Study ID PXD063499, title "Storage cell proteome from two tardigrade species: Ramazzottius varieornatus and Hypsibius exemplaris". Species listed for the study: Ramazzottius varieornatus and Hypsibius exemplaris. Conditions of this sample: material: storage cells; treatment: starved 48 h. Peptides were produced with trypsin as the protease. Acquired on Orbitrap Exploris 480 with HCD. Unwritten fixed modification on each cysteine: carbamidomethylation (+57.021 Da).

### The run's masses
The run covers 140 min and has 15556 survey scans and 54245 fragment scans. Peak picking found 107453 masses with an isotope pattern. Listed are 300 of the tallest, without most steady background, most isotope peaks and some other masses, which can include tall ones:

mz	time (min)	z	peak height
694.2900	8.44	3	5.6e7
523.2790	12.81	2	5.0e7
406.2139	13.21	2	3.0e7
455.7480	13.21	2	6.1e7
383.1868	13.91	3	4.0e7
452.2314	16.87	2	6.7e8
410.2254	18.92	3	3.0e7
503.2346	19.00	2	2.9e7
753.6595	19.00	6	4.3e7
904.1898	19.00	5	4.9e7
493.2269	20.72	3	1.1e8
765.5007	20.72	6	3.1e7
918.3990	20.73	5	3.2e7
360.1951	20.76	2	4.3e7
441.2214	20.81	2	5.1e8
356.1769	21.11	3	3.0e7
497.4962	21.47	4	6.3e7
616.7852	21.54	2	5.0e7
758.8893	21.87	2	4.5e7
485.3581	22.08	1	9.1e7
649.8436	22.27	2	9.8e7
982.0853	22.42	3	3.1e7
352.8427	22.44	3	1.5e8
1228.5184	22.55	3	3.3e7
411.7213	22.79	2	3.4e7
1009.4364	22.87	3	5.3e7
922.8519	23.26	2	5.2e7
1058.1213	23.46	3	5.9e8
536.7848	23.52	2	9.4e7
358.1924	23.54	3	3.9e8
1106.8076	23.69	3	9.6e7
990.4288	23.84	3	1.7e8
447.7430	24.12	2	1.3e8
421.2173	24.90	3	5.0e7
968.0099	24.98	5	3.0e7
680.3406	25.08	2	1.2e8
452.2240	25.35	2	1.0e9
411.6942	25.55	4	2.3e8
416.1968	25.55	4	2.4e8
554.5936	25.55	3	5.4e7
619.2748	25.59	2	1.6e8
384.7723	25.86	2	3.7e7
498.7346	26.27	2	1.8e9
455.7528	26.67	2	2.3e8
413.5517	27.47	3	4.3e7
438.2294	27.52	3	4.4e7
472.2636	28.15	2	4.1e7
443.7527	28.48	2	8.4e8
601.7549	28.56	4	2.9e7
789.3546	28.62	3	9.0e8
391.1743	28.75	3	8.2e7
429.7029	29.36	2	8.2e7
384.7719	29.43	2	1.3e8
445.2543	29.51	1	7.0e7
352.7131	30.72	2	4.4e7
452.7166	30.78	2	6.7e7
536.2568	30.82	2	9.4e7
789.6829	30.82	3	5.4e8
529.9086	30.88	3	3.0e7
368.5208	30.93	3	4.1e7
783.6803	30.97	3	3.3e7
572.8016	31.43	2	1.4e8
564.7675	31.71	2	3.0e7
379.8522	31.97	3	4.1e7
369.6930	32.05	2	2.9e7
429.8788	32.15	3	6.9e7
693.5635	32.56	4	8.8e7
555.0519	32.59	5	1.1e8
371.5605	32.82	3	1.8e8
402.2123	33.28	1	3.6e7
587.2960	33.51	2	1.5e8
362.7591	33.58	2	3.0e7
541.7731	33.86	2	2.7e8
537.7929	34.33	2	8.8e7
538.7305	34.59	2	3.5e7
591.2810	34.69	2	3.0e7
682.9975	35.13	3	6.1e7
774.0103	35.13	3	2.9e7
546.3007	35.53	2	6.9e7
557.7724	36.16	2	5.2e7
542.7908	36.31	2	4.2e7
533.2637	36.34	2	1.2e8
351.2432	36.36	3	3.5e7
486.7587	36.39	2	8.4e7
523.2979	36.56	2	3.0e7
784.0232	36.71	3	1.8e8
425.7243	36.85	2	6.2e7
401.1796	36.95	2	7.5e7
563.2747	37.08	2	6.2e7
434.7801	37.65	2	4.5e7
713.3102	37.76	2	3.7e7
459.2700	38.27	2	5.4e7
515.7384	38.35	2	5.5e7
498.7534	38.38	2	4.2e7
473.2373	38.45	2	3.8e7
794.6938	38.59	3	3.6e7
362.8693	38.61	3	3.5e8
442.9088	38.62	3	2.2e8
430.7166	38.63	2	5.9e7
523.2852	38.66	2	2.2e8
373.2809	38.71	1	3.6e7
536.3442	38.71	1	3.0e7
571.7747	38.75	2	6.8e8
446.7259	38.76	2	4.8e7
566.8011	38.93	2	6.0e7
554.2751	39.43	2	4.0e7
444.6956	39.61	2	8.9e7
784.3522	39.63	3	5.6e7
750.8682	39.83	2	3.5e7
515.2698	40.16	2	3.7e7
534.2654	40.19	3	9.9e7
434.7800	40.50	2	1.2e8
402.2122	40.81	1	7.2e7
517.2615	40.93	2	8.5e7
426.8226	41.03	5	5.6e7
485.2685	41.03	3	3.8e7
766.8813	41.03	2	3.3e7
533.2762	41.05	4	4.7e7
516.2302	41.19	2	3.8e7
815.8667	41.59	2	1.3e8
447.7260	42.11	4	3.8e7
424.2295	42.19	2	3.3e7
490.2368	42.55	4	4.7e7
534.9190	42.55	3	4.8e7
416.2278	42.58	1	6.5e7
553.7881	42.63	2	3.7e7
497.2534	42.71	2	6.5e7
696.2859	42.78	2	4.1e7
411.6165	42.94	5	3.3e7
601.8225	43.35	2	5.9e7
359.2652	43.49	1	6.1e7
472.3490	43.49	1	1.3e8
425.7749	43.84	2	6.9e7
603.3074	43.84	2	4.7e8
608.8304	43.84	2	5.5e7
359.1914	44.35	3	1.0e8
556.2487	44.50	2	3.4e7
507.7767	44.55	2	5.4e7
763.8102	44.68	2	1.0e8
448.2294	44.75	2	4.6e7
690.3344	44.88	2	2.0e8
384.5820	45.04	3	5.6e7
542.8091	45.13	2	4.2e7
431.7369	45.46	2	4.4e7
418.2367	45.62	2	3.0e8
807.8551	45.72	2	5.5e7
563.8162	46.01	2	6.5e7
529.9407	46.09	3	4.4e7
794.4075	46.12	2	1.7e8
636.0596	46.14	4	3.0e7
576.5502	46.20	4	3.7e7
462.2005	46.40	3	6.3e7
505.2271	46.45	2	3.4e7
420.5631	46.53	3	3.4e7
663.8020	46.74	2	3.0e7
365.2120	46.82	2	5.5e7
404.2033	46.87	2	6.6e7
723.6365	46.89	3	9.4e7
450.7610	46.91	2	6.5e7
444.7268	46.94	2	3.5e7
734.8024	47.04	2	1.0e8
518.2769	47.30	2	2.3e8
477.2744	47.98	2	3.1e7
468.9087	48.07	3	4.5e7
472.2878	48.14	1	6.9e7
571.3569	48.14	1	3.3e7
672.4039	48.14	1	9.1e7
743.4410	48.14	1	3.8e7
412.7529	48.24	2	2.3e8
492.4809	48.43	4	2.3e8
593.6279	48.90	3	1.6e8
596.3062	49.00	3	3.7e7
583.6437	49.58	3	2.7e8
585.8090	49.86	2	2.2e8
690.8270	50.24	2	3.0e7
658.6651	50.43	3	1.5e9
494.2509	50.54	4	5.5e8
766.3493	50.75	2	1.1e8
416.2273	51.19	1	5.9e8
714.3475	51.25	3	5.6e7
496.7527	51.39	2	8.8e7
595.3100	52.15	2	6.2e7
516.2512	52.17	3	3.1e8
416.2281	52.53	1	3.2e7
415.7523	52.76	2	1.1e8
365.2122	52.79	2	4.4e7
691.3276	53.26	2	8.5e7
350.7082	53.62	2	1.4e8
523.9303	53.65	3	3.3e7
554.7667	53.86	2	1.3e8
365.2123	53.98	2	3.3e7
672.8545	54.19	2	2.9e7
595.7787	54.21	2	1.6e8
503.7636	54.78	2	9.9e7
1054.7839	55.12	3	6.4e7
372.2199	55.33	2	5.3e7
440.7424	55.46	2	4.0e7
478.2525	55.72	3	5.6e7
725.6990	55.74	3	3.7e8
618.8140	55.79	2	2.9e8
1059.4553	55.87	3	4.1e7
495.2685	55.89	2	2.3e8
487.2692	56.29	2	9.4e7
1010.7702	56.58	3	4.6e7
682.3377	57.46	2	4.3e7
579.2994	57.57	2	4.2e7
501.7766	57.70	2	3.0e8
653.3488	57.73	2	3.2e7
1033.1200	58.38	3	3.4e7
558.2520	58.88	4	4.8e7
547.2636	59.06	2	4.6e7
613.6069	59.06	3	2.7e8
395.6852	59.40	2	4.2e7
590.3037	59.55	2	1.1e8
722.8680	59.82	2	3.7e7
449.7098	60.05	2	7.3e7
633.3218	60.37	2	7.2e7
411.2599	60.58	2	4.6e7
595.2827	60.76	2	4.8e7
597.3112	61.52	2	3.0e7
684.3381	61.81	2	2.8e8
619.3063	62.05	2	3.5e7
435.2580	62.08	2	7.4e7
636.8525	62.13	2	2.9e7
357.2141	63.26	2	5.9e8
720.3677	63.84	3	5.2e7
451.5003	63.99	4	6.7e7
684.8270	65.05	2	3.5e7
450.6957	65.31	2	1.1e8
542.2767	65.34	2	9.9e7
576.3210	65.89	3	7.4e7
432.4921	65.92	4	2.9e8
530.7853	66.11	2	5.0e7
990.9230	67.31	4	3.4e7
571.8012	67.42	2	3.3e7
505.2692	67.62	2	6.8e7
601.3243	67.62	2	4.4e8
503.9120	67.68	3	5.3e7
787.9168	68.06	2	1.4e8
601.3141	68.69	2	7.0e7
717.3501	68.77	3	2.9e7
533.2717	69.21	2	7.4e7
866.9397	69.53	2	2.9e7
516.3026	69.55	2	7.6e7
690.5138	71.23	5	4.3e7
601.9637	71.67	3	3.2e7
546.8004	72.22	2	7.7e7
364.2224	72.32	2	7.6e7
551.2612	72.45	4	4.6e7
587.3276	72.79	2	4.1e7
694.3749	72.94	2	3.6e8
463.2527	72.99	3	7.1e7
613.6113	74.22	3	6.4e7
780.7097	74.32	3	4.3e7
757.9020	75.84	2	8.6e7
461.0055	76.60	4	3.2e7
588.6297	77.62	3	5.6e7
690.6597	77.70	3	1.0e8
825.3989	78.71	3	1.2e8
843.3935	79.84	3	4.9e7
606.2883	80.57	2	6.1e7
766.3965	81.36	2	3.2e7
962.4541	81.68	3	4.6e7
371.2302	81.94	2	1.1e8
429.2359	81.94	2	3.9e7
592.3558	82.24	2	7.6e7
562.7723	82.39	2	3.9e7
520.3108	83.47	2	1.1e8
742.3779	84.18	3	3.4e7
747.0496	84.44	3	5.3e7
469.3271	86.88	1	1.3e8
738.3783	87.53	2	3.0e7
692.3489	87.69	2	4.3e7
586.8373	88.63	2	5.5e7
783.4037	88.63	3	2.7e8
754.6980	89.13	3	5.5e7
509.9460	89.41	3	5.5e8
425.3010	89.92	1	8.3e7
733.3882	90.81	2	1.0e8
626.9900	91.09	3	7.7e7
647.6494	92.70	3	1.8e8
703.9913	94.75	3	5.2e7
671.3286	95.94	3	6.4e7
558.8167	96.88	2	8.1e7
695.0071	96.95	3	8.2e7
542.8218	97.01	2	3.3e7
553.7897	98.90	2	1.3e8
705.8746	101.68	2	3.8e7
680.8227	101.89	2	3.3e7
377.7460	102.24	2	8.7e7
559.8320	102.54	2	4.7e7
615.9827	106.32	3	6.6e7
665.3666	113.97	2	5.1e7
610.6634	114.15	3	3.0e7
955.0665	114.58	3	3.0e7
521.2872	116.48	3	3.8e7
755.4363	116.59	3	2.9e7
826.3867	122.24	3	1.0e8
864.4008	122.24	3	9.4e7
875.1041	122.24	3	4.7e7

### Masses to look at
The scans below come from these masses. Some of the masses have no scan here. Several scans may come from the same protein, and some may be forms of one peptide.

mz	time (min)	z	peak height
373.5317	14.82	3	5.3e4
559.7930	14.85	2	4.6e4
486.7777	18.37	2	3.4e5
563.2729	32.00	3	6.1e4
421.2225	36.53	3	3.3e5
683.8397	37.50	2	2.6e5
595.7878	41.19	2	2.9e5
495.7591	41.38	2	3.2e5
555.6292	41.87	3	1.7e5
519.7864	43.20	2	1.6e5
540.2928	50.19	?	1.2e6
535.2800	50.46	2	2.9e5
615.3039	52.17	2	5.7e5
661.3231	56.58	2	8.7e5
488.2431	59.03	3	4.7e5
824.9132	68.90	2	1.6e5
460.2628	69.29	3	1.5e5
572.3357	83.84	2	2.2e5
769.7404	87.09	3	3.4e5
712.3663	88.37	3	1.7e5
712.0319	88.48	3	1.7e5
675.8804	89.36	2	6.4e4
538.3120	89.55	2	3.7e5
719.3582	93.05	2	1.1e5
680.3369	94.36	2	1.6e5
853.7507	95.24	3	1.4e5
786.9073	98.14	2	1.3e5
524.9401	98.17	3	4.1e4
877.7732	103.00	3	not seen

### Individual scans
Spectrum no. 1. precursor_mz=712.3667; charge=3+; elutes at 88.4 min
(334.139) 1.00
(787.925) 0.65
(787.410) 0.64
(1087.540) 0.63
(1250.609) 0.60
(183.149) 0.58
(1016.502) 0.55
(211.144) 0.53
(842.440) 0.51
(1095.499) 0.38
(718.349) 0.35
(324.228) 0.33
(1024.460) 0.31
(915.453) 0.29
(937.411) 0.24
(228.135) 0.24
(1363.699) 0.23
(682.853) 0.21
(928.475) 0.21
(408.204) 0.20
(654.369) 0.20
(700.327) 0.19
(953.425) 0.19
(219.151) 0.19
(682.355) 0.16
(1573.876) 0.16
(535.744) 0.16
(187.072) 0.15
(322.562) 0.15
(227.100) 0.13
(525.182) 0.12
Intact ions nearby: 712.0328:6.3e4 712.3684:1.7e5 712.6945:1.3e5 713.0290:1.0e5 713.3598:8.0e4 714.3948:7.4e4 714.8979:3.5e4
Candidate peptides:
#1 ADFVQPLLYATSSSHLQEK isolated at M+1 | very high
Annotated peaks:
mz,ion
183.15,internal PL-CO
187.07,b2
211.14,internal PL
228.14,internal VQ
324.23,internal PLL
334.14,b3
654.37,y5
682.36,y12^2
682.85,y12^2 M+1
787.41,y14^2
842.44,y15-H2O^2
915.45,y8
1016.50,y9
1087.54,y10
1250.61,y11
1363.70,y12

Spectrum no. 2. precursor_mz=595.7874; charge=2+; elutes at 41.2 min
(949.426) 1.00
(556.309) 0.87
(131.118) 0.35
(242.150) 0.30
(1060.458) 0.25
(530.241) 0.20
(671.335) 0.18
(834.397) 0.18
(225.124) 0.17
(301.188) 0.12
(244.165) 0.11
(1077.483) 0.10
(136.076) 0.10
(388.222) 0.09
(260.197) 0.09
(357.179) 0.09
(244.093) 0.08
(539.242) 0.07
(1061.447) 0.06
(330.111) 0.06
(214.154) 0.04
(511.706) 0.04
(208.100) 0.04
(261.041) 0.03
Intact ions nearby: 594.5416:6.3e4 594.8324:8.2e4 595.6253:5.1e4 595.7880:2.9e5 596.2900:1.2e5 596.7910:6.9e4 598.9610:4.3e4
Candidate peptides:
#1 IQDYDPASGPK | very high
Annotated peaks:
mz,ion
136.08,imm Y
214.15,a2
225.12,b2-NH3
242.15,b2
244.09,internal QD
244.17,y2
301.19,y3
357.18,b3
388.22,y4
530.24,y10-H2O^2
539.24,y10^2
556.31,y6
671.34,y7
834.40,y8
949.43,y9
1060.46,y10-NH3
1077.48,y10

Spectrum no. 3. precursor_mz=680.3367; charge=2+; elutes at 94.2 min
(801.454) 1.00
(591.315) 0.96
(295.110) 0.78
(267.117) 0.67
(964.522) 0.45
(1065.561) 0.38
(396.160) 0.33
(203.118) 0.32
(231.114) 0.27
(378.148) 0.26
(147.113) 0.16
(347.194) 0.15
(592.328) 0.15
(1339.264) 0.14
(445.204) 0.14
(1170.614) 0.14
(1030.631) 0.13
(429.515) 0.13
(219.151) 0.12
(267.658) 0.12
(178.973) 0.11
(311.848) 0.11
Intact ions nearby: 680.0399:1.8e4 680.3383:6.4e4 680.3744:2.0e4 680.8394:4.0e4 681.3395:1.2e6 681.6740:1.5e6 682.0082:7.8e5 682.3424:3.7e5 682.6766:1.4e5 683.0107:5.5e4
Candidate peptides:
#1 M(+15.99)FTYPLPFAEK | very high
Annotated peaks:
mz,ion
147.11,y1
231.11,b2-CH4SO
267.12,a2
295.11,b2
347.19,y3
378.15,b3-H2O
396.16,b3
591.32,y5
801.45,y7
964.52,y8
1065.56,y9

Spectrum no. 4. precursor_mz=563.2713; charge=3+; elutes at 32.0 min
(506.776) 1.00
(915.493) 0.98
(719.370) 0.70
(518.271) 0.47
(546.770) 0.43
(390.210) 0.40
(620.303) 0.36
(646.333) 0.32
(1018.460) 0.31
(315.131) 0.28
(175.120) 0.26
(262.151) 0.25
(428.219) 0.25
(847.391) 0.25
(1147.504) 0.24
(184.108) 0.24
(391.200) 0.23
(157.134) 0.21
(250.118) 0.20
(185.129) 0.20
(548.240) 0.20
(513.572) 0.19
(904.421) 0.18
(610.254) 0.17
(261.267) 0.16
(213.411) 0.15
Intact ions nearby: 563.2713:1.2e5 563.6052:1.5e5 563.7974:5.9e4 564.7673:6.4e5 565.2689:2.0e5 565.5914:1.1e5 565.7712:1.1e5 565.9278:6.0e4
Candidate peptides:
#1 IANEIEGGGGGSQQQSR | very high
Annotated peaks:
mz,ion
157.13,a2
175.12,y1
185.13,b2
262.15,y2
315.13,internal ANE
390.21,y3
428.22,b4
518.27,y4
646.33,y5
847.39,y8
904.42,y9
1018.46,y11
1147.50,y12

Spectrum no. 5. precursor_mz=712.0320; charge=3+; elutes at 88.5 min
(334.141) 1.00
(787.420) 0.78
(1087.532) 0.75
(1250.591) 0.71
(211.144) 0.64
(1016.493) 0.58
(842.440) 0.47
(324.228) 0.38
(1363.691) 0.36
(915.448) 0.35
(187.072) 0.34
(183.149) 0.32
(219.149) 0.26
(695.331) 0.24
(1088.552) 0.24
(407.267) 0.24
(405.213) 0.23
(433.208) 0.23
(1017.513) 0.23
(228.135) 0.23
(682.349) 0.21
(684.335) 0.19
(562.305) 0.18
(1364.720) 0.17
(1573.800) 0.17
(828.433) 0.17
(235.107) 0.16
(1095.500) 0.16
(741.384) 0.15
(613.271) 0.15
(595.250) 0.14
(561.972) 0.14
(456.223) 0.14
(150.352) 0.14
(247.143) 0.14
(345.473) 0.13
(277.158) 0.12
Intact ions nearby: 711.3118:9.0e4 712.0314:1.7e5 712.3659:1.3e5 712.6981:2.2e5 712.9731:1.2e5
Candidate peptides:
#1 ADFVQPLLYATSSSHLQEK | very high
Annotated peaks:
mz,ion
183.15,internal PL-CO
187.07,b2
211.14,internal PL
219.15,internal FV-CO
228.14,internal VQ
235.11,internal YA
247.14,internal FV
324.23,internal PLL
334.14,b3
405.21,a4
433.21,b4
682.35,y12^2
741.38,y6
787.42,y14^2
828.43,y7
842.44,y15-H2O^2
915.45,y8
1016.49,y9
1087.53,y10
1250.59,y11
1363.69,y12
1573.80,y14

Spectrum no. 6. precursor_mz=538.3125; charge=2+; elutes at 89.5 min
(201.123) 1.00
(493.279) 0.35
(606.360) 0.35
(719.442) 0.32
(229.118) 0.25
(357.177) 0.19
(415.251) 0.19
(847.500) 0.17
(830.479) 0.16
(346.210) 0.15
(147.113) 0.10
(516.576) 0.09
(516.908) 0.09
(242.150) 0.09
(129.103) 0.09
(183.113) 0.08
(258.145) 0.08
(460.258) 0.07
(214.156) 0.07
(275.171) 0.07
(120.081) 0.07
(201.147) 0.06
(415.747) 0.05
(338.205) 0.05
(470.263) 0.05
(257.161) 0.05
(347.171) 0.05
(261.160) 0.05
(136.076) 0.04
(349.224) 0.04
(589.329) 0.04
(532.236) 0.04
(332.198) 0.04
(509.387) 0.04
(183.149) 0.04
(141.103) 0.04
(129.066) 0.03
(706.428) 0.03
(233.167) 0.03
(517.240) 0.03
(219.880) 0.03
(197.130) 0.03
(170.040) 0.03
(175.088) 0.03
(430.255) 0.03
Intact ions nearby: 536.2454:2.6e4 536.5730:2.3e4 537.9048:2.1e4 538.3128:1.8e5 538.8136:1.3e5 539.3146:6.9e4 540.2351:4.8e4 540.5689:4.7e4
Candidate peptides:
#1 DLQIIFAQK | very high
Annotated peaks:
mz,ion
120.08,imm F
129.10,y1-H2O
147.11,y1
201.12,a2
214.16,internal LQ-CO
229.12,b2
233.17,internal IF-CO
242.15,internal LQ
257.16,y2-H2O
258.15,y2-NH3
261.16,internal IF
275.17,y2
332.20,internal IFA
346.21,y3
347.17,internal FAQ
357.18,b3
415.75,y7-NH3^2
460.26,internal IFAQ
470.26,b4
493.28,y4
589.33,y5-NH3
606.36,y5
719.44,y6
830.48,y7-NH3
847.50,y7

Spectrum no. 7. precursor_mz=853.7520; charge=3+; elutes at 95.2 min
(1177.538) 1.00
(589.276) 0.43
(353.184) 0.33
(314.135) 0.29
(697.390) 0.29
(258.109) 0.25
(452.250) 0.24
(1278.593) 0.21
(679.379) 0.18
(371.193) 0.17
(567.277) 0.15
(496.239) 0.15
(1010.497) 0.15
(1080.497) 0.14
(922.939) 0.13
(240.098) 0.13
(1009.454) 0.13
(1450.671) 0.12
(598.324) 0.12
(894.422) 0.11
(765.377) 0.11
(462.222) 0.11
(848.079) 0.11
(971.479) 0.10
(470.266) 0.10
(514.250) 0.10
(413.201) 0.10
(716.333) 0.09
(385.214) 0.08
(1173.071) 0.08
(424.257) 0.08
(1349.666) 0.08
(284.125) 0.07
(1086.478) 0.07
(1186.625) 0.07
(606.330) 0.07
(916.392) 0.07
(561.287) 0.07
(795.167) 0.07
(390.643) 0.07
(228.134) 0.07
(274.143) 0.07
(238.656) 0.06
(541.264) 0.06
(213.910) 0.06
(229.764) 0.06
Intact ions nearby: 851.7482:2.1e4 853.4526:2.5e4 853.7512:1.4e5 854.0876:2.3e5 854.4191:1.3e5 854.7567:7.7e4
Candidate peptides:
#1 EQLVQVPTDVTATPADEGFVAEDK | very high
Annotated peaks:
mz,ion
228.13,internal VQ
240.10,b2-H2O
258.11,b2
274.14,internal TAT
284.13,internal PAD
314.14,internal PTD
353.18,b3-H2O
371.19,b3
413.20,internal VPTD
424.26,internal VQVP
452.25,b4-H2O
462.22,y4
470.27,b4
514.25,internal PTDVT
561.29,y5
589.28,y11^2
598.32,b5
679.38,b6-H2O
697.39,b6
765.38,y7
848.08,parent-NH3^3
894.42,y8
922.94,y18-H2O^2
1009.45,y9
1080.50,y10
1177.54,y11
1278.59,y12
1450.67,y14

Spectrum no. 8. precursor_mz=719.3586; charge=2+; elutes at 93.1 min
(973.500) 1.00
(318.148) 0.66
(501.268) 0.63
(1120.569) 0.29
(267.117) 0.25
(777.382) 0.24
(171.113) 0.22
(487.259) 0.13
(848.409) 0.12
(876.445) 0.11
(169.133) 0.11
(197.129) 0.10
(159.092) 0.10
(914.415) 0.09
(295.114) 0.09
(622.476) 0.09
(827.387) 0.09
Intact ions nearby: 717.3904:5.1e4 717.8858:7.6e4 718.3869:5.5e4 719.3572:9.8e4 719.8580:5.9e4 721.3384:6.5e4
Candidate peptides:
#1 GIM(+15.99)FPVFEPQEK | very high
Annotated peaks:
mz,ion
169.13,internal PV-CO
171.11,b2
197.13,internal PV
318.15,b3
487.26,y8^2
501.27,y4
777.38,y6
876.45,y7
973.50,y8
1120.57,y9

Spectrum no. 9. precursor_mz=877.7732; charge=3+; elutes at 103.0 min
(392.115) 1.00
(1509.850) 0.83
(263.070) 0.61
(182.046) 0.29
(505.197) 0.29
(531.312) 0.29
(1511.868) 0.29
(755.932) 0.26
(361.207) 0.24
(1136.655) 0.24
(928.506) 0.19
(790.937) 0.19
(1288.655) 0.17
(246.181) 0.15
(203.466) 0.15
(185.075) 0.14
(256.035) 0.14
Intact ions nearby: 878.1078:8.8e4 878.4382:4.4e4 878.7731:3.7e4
Candidate peptides:
#1 DM(+15.99)ELAEATSSAPYILQNHLGIDVK | high
Annotated peaks:
mz,ion
246.18,y2
263.07,b2
361.21,y3
392.12,b3
505.20,b4
531.31,y5
790.94,y14^2
928.51,y17^2
1136.66,y10
1509.85,y13

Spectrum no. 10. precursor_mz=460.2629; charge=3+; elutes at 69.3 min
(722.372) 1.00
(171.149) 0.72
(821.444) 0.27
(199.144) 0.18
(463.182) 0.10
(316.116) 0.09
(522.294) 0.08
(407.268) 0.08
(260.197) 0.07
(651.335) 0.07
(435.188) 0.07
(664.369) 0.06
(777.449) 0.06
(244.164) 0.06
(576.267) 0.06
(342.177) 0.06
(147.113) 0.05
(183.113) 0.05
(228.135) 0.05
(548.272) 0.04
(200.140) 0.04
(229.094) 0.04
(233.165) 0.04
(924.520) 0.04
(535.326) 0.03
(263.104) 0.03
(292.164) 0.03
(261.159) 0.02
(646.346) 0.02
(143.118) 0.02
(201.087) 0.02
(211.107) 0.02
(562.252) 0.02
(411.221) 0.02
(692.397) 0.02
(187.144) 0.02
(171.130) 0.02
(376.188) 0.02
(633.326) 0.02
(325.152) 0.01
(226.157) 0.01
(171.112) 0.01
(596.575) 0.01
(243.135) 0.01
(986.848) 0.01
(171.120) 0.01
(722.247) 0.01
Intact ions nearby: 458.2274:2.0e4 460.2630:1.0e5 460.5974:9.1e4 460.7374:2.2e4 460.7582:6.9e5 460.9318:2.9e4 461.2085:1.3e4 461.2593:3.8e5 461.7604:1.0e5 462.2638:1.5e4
Candidate peptides:
#1 LNNLFIEYKPK | high
Annotated peaks:
mz,ion
147.11,y1
200.14,a2
211.11,b2-NH3
226.16,y2-H2O
228.14,b2
244.16,y2
325.15,b3-NH3
342.18,b3
535.33,y4
646.35,y5-H2O
664.37,y5
777.45,y6
924.52,y7

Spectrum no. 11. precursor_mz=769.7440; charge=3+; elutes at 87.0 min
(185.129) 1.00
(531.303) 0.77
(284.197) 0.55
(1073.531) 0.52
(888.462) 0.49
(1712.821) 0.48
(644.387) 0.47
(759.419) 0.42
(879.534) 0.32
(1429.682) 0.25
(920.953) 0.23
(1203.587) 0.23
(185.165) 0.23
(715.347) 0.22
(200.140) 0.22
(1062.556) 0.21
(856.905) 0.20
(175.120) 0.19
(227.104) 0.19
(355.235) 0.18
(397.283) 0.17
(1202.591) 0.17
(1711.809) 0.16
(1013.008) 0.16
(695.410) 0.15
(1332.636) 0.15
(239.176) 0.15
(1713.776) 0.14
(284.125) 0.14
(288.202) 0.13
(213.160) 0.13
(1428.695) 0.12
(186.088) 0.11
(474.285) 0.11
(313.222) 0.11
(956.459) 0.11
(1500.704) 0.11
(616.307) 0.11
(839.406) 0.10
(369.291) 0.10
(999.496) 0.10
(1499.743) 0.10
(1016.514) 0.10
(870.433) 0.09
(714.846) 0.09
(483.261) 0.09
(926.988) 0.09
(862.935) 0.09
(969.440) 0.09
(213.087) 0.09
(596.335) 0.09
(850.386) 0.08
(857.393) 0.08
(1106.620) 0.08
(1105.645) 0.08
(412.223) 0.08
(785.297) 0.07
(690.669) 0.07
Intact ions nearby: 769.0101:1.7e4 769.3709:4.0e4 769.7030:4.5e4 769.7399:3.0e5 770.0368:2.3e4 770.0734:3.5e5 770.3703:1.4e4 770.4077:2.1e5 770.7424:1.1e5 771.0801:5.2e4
Candidate peptides:
#1 LAVIAKPDAPEEGQEDIGWLR | high
Annotated peaks:
mz,ion
175.12,y1
185.13,b2
185.17,internal VI-CO
186.09,internal GQ
200.14,internal AK
213.09,internal PD
213.16,internal VI
227.10,internal PE
284.13,internal PDA
284.20,b3
288.20,y2
313.22,internal IAK
355.24,internal AVIA
369.29,a4
397.28,b4
412.22,internal AKPD
474.29,y3
531.30,y4
644.39,y5
714.85,y12^2
759.42,y6
870.43,y7-H2O
879.53,b9
888.46,y7
999.50,y8-NH3
1016.51,y8
1073.53,y9
1105.65,b11
1202.59,y10
1203.59,y10 M+1
1428.70,y12
1711.81,y15

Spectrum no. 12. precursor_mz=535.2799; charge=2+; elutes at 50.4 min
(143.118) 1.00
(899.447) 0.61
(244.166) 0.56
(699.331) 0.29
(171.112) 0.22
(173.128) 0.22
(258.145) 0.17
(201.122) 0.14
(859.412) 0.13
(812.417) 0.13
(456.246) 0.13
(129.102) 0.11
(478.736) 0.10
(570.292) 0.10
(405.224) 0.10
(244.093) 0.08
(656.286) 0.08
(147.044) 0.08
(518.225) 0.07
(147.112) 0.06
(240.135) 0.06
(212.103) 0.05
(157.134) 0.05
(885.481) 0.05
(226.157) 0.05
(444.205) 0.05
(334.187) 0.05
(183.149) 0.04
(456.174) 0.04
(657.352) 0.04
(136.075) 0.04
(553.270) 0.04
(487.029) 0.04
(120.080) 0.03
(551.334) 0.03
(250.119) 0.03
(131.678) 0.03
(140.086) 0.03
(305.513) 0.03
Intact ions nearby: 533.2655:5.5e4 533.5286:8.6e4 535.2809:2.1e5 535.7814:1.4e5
Candidate peptides:
#1 GISLENPDPK | very high
Annotated peaks:
mz,ion
129.10,y1-H2O
143.12,a2
147.11,y1
171.11,b2
173.13,internal IS-CO
201.12,internal IS
212.10,internal NP
226.16,y2-H2O
240.14,b3-H2O
244.09,internal EN
244.17,y2
258.15,b3
456.17,internal ENPD
456.25,y4
553.27,y5-NH3
570.29,y5
699.33,y6
812.42,y7
899.45,y8

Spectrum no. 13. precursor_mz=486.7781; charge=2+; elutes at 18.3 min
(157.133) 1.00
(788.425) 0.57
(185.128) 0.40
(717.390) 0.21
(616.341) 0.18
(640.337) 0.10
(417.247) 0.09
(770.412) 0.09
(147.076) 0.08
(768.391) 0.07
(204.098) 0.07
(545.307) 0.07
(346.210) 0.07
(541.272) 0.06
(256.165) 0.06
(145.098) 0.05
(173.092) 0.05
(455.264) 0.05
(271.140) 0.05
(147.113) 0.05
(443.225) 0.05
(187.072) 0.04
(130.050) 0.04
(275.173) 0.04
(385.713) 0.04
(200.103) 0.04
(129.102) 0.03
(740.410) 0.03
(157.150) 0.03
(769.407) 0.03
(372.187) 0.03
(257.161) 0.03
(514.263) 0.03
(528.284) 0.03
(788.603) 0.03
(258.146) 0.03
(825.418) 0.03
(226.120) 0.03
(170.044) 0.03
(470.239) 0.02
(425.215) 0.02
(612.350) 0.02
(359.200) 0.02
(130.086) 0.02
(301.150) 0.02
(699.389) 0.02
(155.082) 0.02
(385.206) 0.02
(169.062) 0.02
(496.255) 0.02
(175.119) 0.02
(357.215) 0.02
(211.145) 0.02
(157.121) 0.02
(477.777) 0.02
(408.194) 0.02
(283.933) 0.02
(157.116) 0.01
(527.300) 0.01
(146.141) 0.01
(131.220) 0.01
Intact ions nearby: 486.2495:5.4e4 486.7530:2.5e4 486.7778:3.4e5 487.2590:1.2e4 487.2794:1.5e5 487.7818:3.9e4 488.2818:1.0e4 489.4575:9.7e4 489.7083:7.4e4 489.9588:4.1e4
Candidate peptides:
#1 AIATAQAAQK | very high
Annotated peaks:
mz,ion
129.10,y1-H2O
130.09,y1-NH3
145.10,internal AT-CO
147.11,y1
155.08,internal AT-H2O
157.13,a2
173.09,internal AT
185.13,b2
200.10,internal AQ
256.17,b3
257.16,y2-H2O
258.15,y2-NH3
271.14,internal AQA
275.17,y2
301.15,internal TAQ
346.21,y3
357.22,b4
359.20,y7^2
372.19,internal ATAQ
385.71,y8-H2O^2
417.25,y4
477.78,parent-H2O^2
528.28,y5-NH3
545.31,y5
616.34,y6
699.39,y7-H2O
717.39,y7
770.41,y8-H2O
788.43,y8

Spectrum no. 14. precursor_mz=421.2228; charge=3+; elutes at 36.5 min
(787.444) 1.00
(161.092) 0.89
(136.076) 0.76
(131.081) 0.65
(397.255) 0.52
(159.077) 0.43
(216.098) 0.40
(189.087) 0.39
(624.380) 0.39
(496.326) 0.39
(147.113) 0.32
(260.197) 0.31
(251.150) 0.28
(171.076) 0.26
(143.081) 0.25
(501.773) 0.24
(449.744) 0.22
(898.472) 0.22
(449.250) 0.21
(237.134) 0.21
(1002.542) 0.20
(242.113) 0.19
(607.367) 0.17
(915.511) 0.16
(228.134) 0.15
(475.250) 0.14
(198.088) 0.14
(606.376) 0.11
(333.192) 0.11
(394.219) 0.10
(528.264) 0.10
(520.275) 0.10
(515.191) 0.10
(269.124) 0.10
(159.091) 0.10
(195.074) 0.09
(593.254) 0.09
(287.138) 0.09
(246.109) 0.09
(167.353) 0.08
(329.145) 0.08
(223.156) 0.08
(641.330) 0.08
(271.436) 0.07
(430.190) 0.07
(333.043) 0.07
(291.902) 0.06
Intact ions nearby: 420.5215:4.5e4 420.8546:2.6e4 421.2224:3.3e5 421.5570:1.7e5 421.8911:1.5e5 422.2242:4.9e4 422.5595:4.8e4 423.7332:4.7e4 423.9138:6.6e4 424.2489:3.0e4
Candidate peptides:
#1 TSASQYQVHLK | very high
Annotated peaks:
mz,ion
131.08,internal SA-CO
136.08,imm Y
147.11,y1
159.08,internal SA
161.09,a2
171.08,b2-H2O
189.09,b2
198.09,internal SQ-H2O
216.10,internal SQ
223.16,internal HL-CO
228.13,internal QV
237.13,internal VH
242.11,b3-H2O
246.11,internal SAS
251.15,internal HL
260.20,y2
269.12,internal ASQ-H2O
287.14,internal ASQ
329.15,b4-H2O
397.26,y3
449.74,y7-NH3^2
496.33,y4
501.77,y8^2
607.37,y5-NH3
624.38,y5
787.44,y6
898.47,y7-NH3
915.51,y7
1002.54,y8

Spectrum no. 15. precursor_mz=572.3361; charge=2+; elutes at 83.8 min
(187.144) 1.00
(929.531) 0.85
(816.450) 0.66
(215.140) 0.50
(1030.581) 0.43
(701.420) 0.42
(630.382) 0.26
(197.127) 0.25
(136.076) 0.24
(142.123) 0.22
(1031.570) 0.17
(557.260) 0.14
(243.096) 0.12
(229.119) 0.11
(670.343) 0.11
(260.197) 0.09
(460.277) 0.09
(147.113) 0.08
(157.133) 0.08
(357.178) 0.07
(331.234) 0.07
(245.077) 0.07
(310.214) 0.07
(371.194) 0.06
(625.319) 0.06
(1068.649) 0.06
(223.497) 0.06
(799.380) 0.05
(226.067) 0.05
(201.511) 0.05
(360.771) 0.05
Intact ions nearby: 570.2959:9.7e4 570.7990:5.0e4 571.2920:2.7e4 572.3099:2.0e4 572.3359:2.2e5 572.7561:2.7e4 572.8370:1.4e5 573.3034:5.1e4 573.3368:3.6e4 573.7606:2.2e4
Candidate peptides:
#1 ITLDAGLEAIK | very high
Annotated peaks:
mz,ion
147.11,y1
187.14,a2
197.13,b2-H2O
215.14,b2
229.12,internal LD
260.20,y2
310.21,b3-H2O
331.23,y3
357.18,internal LDAG
371.19,internal AGLE
460.28,y4
630.38,y6
701.42,y7
816.45,y8
929.53,y9
1030.58,y10

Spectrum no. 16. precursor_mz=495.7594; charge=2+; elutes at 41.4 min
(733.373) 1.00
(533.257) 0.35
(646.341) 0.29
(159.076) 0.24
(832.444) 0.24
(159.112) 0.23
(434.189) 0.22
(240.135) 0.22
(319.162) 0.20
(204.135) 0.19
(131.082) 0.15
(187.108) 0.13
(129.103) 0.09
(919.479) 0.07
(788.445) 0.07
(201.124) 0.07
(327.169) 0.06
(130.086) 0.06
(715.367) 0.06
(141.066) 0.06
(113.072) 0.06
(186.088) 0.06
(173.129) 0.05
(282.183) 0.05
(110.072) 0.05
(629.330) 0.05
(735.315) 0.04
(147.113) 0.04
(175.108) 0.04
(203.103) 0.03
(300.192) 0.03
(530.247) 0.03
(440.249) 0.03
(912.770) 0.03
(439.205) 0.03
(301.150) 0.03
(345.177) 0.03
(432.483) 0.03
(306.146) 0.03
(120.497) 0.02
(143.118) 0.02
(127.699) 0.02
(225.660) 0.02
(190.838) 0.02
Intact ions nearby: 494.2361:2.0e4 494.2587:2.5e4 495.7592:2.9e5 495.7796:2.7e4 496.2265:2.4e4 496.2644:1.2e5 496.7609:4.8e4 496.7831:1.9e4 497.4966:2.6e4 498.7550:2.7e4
Candidate peptides:
#1 ASVSLVDDGK | very high
Annotated peaks:
mz,ion
129.10,y1-H2O
130.09,y1-NH3
131.08,a2
141.07,b2-H2O
147.11,y1
159.08,b2
173.13,internal SL-CO
187.11,y2-NH3
201.12,internal SL
204.14,y2
240.14,b3-H2O
282.18,internal VSL-H2O
300.19,internal VSL
301.15,y3-H2O
319.16,y3
327.17,b4-H2O
345.18,b4
434.19,y4
440.25,b5-H2O
533.26,y5
646.34,y6
715.37,y7-H2O
733.37,y7
832.44,y8
919.48,y9

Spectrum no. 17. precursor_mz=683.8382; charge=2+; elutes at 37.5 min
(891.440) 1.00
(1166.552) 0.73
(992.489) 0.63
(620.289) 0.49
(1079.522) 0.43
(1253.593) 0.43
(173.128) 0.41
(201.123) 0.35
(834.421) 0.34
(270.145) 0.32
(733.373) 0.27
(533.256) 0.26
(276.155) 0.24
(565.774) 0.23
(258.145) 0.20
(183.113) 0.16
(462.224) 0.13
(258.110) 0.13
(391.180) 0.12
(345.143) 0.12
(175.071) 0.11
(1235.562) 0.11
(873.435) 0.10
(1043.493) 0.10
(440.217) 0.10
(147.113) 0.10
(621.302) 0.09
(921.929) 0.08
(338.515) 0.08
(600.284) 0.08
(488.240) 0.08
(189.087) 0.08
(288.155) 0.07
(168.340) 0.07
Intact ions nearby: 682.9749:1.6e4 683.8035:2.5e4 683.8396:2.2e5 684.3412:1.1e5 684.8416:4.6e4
Candidate peptides:
#1 LSSSTGTLSAADEK | very high
Annotated peaks:
mz,ion
147.11,y1
173.13,a2
175.07,internal SS
183.11,b2-H2O
189.09,internal ST
201.12,b2
258.11,internal AAD
258.15,y2-H2O
270.15,b3-H2O
276.16,y2
288.16,b3
345.14,internal SAAD
391.18,y3
462.22,y4
533.26,b6
620.29,y6
733.37,y7
834.42,b9
873.44,y9-H2O
891.44,y9
992.49,y10
1079.52,y11
1166.55,y12
1253.59,y13

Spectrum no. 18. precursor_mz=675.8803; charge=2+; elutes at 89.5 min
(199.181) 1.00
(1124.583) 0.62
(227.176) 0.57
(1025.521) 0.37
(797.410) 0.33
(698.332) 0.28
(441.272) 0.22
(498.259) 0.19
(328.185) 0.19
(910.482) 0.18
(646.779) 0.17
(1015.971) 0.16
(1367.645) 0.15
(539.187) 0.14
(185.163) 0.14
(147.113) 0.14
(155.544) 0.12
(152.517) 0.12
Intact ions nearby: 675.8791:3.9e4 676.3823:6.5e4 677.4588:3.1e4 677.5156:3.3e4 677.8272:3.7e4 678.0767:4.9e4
Candidate peptides:
#1 LIVDIVAETSYK | very high
Annotated peaks:
mz,ion
147.11,y1
199.18,a2
227.18,b2
441.27,b4
498.26,y4
698.33,y6
797.41,y7
910.48,y8
1025.52,y9
1124.58,y10

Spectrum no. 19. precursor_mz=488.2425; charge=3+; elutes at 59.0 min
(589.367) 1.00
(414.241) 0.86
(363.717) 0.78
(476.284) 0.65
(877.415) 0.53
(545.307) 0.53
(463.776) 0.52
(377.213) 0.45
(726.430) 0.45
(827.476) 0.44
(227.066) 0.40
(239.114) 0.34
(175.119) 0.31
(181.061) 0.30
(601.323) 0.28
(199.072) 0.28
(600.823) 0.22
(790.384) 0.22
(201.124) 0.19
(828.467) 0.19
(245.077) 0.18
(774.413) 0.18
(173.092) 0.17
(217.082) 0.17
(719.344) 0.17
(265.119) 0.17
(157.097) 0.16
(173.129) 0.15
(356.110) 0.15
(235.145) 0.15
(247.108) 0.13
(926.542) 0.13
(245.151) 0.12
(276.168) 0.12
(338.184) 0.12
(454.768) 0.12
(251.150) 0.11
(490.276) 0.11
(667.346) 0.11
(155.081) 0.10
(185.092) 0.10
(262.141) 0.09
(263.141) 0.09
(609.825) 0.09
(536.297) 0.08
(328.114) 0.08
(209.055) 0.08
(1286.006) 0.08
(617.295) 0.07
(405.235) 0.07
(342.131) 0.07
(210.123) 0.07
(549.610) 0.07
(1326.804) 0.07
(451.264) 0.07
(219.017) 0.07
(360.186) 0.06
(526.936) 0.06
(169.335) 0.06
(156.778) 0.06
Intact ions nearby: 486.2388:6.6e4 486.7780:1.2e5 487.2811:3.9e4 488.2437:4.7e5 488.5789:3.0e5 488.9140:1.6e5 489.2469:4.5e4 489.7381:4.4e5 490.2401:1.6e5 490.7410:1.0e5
Candidate peptides:
#1 EDEYVTHLVTTR | very high
Annotated peaks:
mz,ion
173.13,internal VT-CO
175.12,y1
201.12,internal VT
217.08,a2
227.07,b2-H2O
235.15,internal YV-CO
239.11,internal TH
245.08,b2
251.15,internal HL
263.14,internal YV
276.17,y2
338.18,internal VTH
356.11,b3-H2O
360.19,y3-NH3
363.72,y6^2
377.21,y3
405.24,y7-H2O^2
414.24,y7^2
451.26,internal VTHL
454.77,y8-H2O^2
463.78,y8^2
476.28,y4
536.30,y9-H2O^2
545.31,y9^2
589.37,y5
600.82,y10-H2O^2
601.32,y10-H2O^2 M+1
609.83,y10^2
667.35,y11^2
726.43,y6
827.48,y7
926.54,y8

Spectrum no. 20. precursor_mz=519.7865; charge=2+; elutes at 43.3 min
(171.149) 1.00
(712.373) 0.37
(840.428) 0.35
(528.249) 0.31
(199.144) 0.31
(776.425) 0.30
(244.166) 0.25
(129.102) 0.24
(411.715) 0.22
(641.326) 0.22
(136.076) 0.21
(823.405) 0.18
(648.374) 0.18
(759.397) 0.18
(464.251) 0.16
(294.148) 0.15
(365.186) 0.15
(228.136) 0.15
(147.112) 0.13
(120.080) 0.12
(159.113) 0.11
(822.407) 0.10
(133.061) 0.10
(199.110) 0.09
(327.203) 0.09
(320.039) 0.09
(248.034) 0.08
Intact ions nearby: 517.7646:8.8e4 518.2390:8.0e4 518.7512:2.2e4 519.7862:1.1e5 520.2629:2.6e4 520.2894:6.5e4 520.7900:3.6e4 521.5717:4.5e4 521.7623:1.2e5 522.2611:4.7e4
Candidate peptides:
#1 VVQALYAM(+15.99)K | very high
Annotated peaks:
mz,ion
129.10,y1-H2O
136.08,imm Y
147.11,y1
171.15,a2
199.14,b2
228.14,internal VQ
294.15,y2
327.20,b3
365.19,y3
464.25,y4-CH4SO
528.25,y4
641.33,y5
648.37,y6-CH4SO
712.37,y6
776.43,y7-CH4SO
823.41,y7-NH3
840.43,y7

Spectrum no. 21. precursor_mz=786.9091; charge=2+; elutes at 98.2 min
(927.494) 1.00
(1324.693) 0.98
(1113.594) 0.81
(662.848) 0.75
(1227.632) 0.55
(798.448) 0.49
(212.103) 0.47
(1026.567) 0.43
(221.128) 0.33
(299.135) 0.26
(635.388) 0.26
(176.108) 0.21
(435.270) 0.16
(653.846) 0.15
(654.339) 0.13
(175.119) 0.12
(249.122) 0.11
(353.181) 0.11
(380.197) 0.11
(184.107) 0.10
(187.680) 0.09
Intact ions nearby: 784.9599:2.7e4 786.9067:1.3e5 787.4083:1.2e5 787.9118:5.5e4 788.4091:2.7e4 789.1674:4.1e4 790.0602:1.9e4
Candidate peptides:
#1 FTPNSVEYTVFLR | very high
Annotated peaks:
mz,ion
175.12,y1
184.11,internal PN-CO
212.10,internal PN
221.13,a2
249.12,b2
299.14,internal PNS
435.27,y3
635.39,y5
653.85,y11-H2O^2
654.34,y11-NH3^2
662.85,y11^2
798.45,y6
927.49,y7
1026.57,y8
1113.59,y9
1227.63,y10
1324.69,y11

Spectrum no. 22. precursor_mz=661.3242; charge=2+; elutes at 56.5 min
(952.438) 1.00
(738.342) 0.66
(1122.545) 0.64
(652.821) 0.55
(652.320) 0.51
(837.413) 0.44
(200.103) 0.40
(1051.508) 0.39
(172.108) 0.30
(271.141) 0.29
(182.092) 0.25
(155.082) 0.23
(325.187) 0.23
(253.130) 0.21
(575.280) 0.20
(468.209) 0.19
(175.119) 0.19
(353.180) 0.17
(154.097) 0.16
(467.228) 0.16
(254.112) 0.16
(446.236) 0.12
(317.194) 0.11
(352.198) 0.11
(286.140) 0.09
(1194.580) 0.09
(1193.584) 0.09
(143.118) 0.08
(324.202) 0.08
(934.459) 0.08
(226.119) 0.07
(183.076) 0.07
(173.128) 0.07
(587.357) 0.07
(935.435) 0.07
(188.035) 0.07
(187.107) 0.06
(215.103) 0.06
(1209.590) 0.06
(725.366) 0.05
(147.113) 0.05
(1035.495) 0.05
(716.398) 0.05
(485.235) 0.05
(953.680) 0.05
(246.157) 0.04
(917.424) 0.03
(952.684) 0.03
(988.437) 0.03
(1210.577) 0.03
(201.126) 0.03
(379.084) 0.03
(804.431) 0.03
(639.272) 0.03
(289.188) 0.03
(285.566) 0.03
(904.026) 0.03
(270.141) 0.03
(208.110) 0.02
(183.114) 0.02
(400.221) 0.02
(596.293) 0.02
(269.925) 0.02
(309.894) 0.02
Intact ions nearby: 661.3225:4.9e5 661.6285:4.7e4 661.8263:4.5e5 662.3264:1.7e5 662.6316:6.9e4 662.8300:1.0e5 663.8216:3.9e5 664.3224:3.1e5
Candidate peptides:
#1 QAAVDVYEEAAR | very high
Annotated peaks:
mz,ion
172.11,a2
175.12,y1
182.09,b2-H2O
183.08,b2-NH3
187.11,internal VD-CO
200.10,b2
215.10,internal VD
246.16,y2
253.13,b3-H2O
254.11,b3-NH3
271.14,b3
286.14,internal AVD
317.19,y3
352.20,b4-H2O
353.18,b4-NH3
446.24,y4
467.23,b5-H2O
468.21,b5-NH3
485.24,b5
575.28,y5
652.32,parent-H2O^2
652.82,parent-H2O^2 M+1
738.34,y6
837.41,y7
952.44,y8
1051.51,y9
1122.55,y10
1193.58,y11
1194.58,y11 M+1

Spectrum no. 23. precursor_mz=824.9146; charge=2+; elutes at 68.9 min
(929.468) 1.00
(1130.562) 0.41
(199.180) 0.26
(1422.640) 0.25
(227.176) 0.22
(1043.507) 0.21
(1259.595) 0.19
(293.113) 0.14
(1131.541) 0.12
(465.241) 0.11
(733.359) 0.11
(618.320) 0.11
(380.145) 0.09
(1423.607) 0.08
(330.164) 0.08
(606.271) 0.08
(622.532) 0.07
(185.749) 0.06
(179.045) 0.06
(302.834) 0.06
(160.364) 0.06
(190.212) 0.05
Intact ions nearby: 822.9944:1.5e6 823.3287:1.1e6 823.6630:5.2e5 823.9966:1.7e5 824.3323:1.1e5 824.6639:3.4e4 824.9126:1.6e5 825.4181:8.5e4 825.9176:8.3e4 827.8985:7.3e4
Candidate peptides:
#1 LLYESNPVDSEAGVR | very high
Annotated peaks:
mz,ion
199.18,a2
227.18,b2
293.11,internal YE
380.15,internal YES
465.24,y9^2
618.32,y6
733.36,y7
929.47,y9
1043.51,y10
1130.56,y11
1259.60,y12
1422.64,y13

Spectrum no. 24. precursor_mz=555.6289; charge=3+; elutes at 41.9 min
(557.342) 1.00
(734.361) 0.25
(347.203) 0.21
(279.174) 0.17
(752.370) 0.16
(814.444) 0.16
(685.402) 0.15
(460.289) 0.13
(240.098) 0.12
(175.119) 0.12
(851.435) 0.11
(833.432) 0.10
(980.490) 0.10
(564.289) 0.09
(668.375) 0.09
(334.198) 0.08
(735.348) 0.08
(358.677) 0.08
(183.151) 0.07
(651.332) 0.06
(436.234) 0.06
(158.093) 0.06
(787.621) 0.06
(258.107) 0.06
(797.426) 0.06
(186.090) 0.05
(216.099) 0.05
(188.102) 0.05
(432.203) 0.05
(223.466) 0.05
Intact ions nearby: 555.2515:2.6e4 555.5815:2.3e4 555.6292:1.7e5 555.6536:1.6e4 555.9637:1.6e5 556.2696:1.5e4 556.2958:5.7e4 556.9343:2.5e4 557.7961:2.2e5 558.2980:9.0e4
Candidate peptides:
#1 NALHQSTVEQPLTAR | very high
Annotated peaks:
mz,ion
158.09,a2
175.12,y1
186.09,b2
188.10,internal QS-CO
216.10,internal QS
240.10,internal EQ-H2O
258.11,internal EQ
279.17,y5^2
334.20,y6-H2O^2
347.20,y3
436.23,b4
460.29,y4
557.34,y5
564.29,b5
668.38,y6-NH3
685.40,y6
734.36,b7-H2O
735.35,b7-NH3
752.37,b7
797.43,y7-NH3
814.44,y7
833.43,b8-H2O
851.44,b8
980.49,b9

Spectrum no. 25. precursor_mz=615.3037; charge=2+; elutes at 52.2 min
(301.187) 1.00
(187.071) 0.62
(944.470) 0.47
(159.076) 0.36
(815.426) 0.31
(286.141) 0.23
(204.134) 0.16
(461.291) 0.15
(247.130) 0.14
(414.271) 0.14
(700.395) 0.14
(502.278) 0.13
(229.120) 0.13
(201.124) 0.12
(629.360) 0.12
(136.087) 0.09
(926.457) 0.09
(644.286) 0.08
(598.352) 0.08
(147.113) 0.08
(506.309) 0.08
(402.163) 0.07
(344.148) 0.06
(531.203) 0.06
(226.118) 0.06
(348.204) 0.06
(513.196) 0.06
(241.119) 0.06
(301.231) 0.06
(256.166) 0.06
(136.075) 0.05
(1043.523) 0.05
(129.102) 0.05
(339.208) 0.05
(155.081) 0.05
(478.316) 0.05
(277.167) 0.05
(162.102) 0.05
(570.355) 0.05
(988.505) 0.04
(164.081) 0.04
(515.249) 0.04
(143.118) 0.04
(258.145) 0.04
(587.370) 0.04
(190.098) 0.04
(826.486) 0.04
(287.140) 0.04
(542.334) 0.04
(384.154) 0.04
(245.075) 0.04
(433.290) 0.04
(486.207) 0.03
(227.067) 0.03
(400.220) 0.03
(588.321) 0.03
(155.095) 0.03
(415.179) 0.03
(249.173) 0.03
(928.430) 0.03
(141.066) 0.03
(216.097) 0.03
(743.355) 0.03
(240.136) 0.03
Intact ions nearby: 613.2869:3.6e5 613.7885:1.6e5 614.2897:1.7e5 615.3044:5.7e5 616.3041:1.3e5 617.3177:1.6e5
Candidate peptides:
#1 DAVEDASQLPGK | very high
Annotated peaks:
mz,ion
129.10,y1-H2O
147.11,y1
155.08,internal PG
159.08,a2
187.07,b2
201.12,internal VE-CO
204.13,y2
216.10,internal SQ
227.07,internal ED-H2O
229.12,internal VE
245.08,internal ED
258.15,a3
286.14,b3
301.19,y3
344.15,internal VED
400.22,internal ASQL
402.16,internal DASQ
414.27,y4
415.18,b4
542.33,y5
629.36,y6
700.40,y7
815.43,y8
926.46,y9-H2O
944.47,y9
1043.52,y10

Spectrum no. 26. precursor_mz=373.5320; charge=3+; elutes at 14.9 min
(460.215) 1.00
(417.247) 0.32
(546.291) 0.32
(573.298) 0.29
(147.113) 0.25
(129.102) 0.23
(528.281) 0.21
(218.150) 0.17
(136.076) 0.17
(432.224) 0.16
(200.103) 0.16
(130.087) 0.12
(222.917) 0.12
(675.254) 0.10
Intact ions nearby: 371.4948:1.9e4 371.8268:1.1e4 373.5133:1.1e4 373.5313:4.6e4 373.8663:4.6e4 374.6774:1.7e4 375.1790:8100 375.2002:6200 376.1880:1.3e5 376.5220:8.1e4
Candidate peptides:
#1 SRSEIEAQAK | high
Annotated peaks:
mz,ion
129.10,y1-H2O
130.09,y1-NH3
147.11,y1
200.10,internal AQ
218.15,y2
417.25,y4
460.22,b4
528.28,y5-H2O
546.29,y5
573.30,b5

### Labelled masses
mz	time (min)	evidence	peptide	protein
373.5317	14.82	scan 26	SRSEIEAQAK	Vacuolar protein sorting-associated protein 13 (A0A1D1W7X1)
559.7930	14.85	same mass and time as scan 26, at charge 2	SRSEIEAQAK	Vacuolar protein sorting-associated protein 13 (A0A1D1W7X1)
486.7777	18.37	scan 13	AIATAQAAQK	Vacuolar protein sorting-associated protein 13 (A0A1D1W7X1)
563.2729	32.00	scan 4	IANEIEGGGGGSQQQSR	Vacuolar protein sorting-associated protein 13 (A0A1D1W7X1)
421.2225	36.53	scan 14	TSASQYQVHLK	Vacuolar protein sorting-associated protein 13 (A0A1D1W7X1)
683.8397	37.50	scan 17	LSSSTGTLSAADEK	Vacuolar protein sorting-associated protein 13 (A0A1D1W7X1)
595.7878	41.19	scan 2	IQDYDPASGPK	Vacuolar protein sorting-associated protein 13 (A0A1D1W7X1)
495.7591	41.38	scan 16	ASVSLVDDGK	Vacuolar protein sorting-associated protein 13 (A0A1D1W7X1)
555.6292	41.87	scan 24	NALHQSTVEQPLTAR	Vacuolar protein sorting-associated protein 13 (A0A1D1W7X1)
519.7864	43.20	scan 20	VVQALYAM(+15.99)K	Vacuolar protein sorting-associated protein 13 (A0A1D1W7X1)
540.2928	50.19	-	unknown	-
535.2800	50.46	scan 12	GISLENPDPK	Vacuolar protein sorting-associated protein 13 (A0A1D1W7X1)
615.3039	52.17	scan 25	DAVEDASQLPGK	Vacuolar protein sorting-associated protein 13 (A0A1D1W7X1)
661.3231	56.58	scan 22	QAAVDVYEEAAR	Vacuolar protein sorting-associated protein 13 (A0A1D1W7X1)
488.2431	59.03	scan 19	EDEYVTHLVTTR	Vacuolar protein sorting-associated protein 13 (A0A1D1W7X1)
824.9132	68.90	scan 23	LLYESNPVDSEAGVR	Vacuolar protein sorting-associated protein 13 (A0A1D1W7X1)
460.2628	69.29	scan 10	LNNLFIEYKPK	Vacuolar protein sorting-associated protein 13 (A0A1D1W7X1)
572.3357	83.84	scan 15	ITLDAGLEAIK	Vacuolar protein sorting-associated protein 13 (A0A1D1W7X1)
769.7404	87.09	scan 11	LAVIAKPDAPEEGQEDIGWLR	Vacuolar protein sorting-associated protein 13 (A0A1D1W7X1)
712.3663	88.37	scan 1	ADFVQPLLYATSSSHLQEK isolated at M+1	Vacuolar protein sorting-associated protein 13 (A0A1D1W7X1)
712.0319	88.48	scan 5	ADFVQPLLYATSSSHLQEK	Vacuolar protein sorting-associated protein 13 (A0A1D1W7X1)
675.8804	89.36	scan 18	LIVDIVAETSYK	Vacuolar protein sorting-associated protein 13 (A0A1D1W7X1)
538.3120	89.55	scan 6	DLQIIFAQK	Vacuolar protein sorting-associated protein 13 (A0A1D1W7X1)
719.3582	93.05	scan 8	GIM(+15.99)FPVFEPQEK	Vacuolar protein sorting-associated protein 13 (A0A1D1W7X1)
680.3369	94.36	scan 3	M(+15.99)FTYPLPFAEK	Vacuolar protein sorting-associated protein 13 (A0A1D1W7X1)
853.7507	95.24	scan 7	EQLVQVPTDVTATPADEGFVAEDK	Vacuolar protein sorting-associated protein 13 (A0A1D1W7X1)
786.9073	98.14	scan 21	FTPNSVEYTVFLR	Vacuolar protein sorting-associated protein 13 (A0A1D1W7X1)
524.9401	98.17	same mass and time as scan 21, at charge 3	FTPNSVEYTVFLR	Vacuolar protein sorting-associated protein 13 (A0A1D1W7X1)
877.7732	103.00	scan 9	DM(+15.99)ELAEATSSAPYILQNHLGIDVK	Vacuolar protein sorting-associated protein 13 (A0A1D1W7X1)

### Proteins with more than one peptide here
- Scans 1, 2, 3, 4, 5, 6, 7, 8, 9, 10, 11, 12, 13, 14, 15, 16, 17, 18, 19, 20, 21, 22, 23, 24, 25 and 26: 25 peptides of Vacuolar protein sorting-associated protein 13 (RvY_17060-1, A0A1D1W7X1). These scans cover residues 292-302, 390-403, 508-517, 567-602, 735-743, 841-849, 911-921, 1037-1060, 1111-1120, 1206-1217, 1250-1266, 1288-1298, 1325-1334, 1429-1440, 1629-1638, 2012-2035, 2081-2095, 2129-2140, 2259-2271, 2425-2443, 2658-2668, 2853-2863, 3289-3300 and 3347-3358 of its 3400 residues.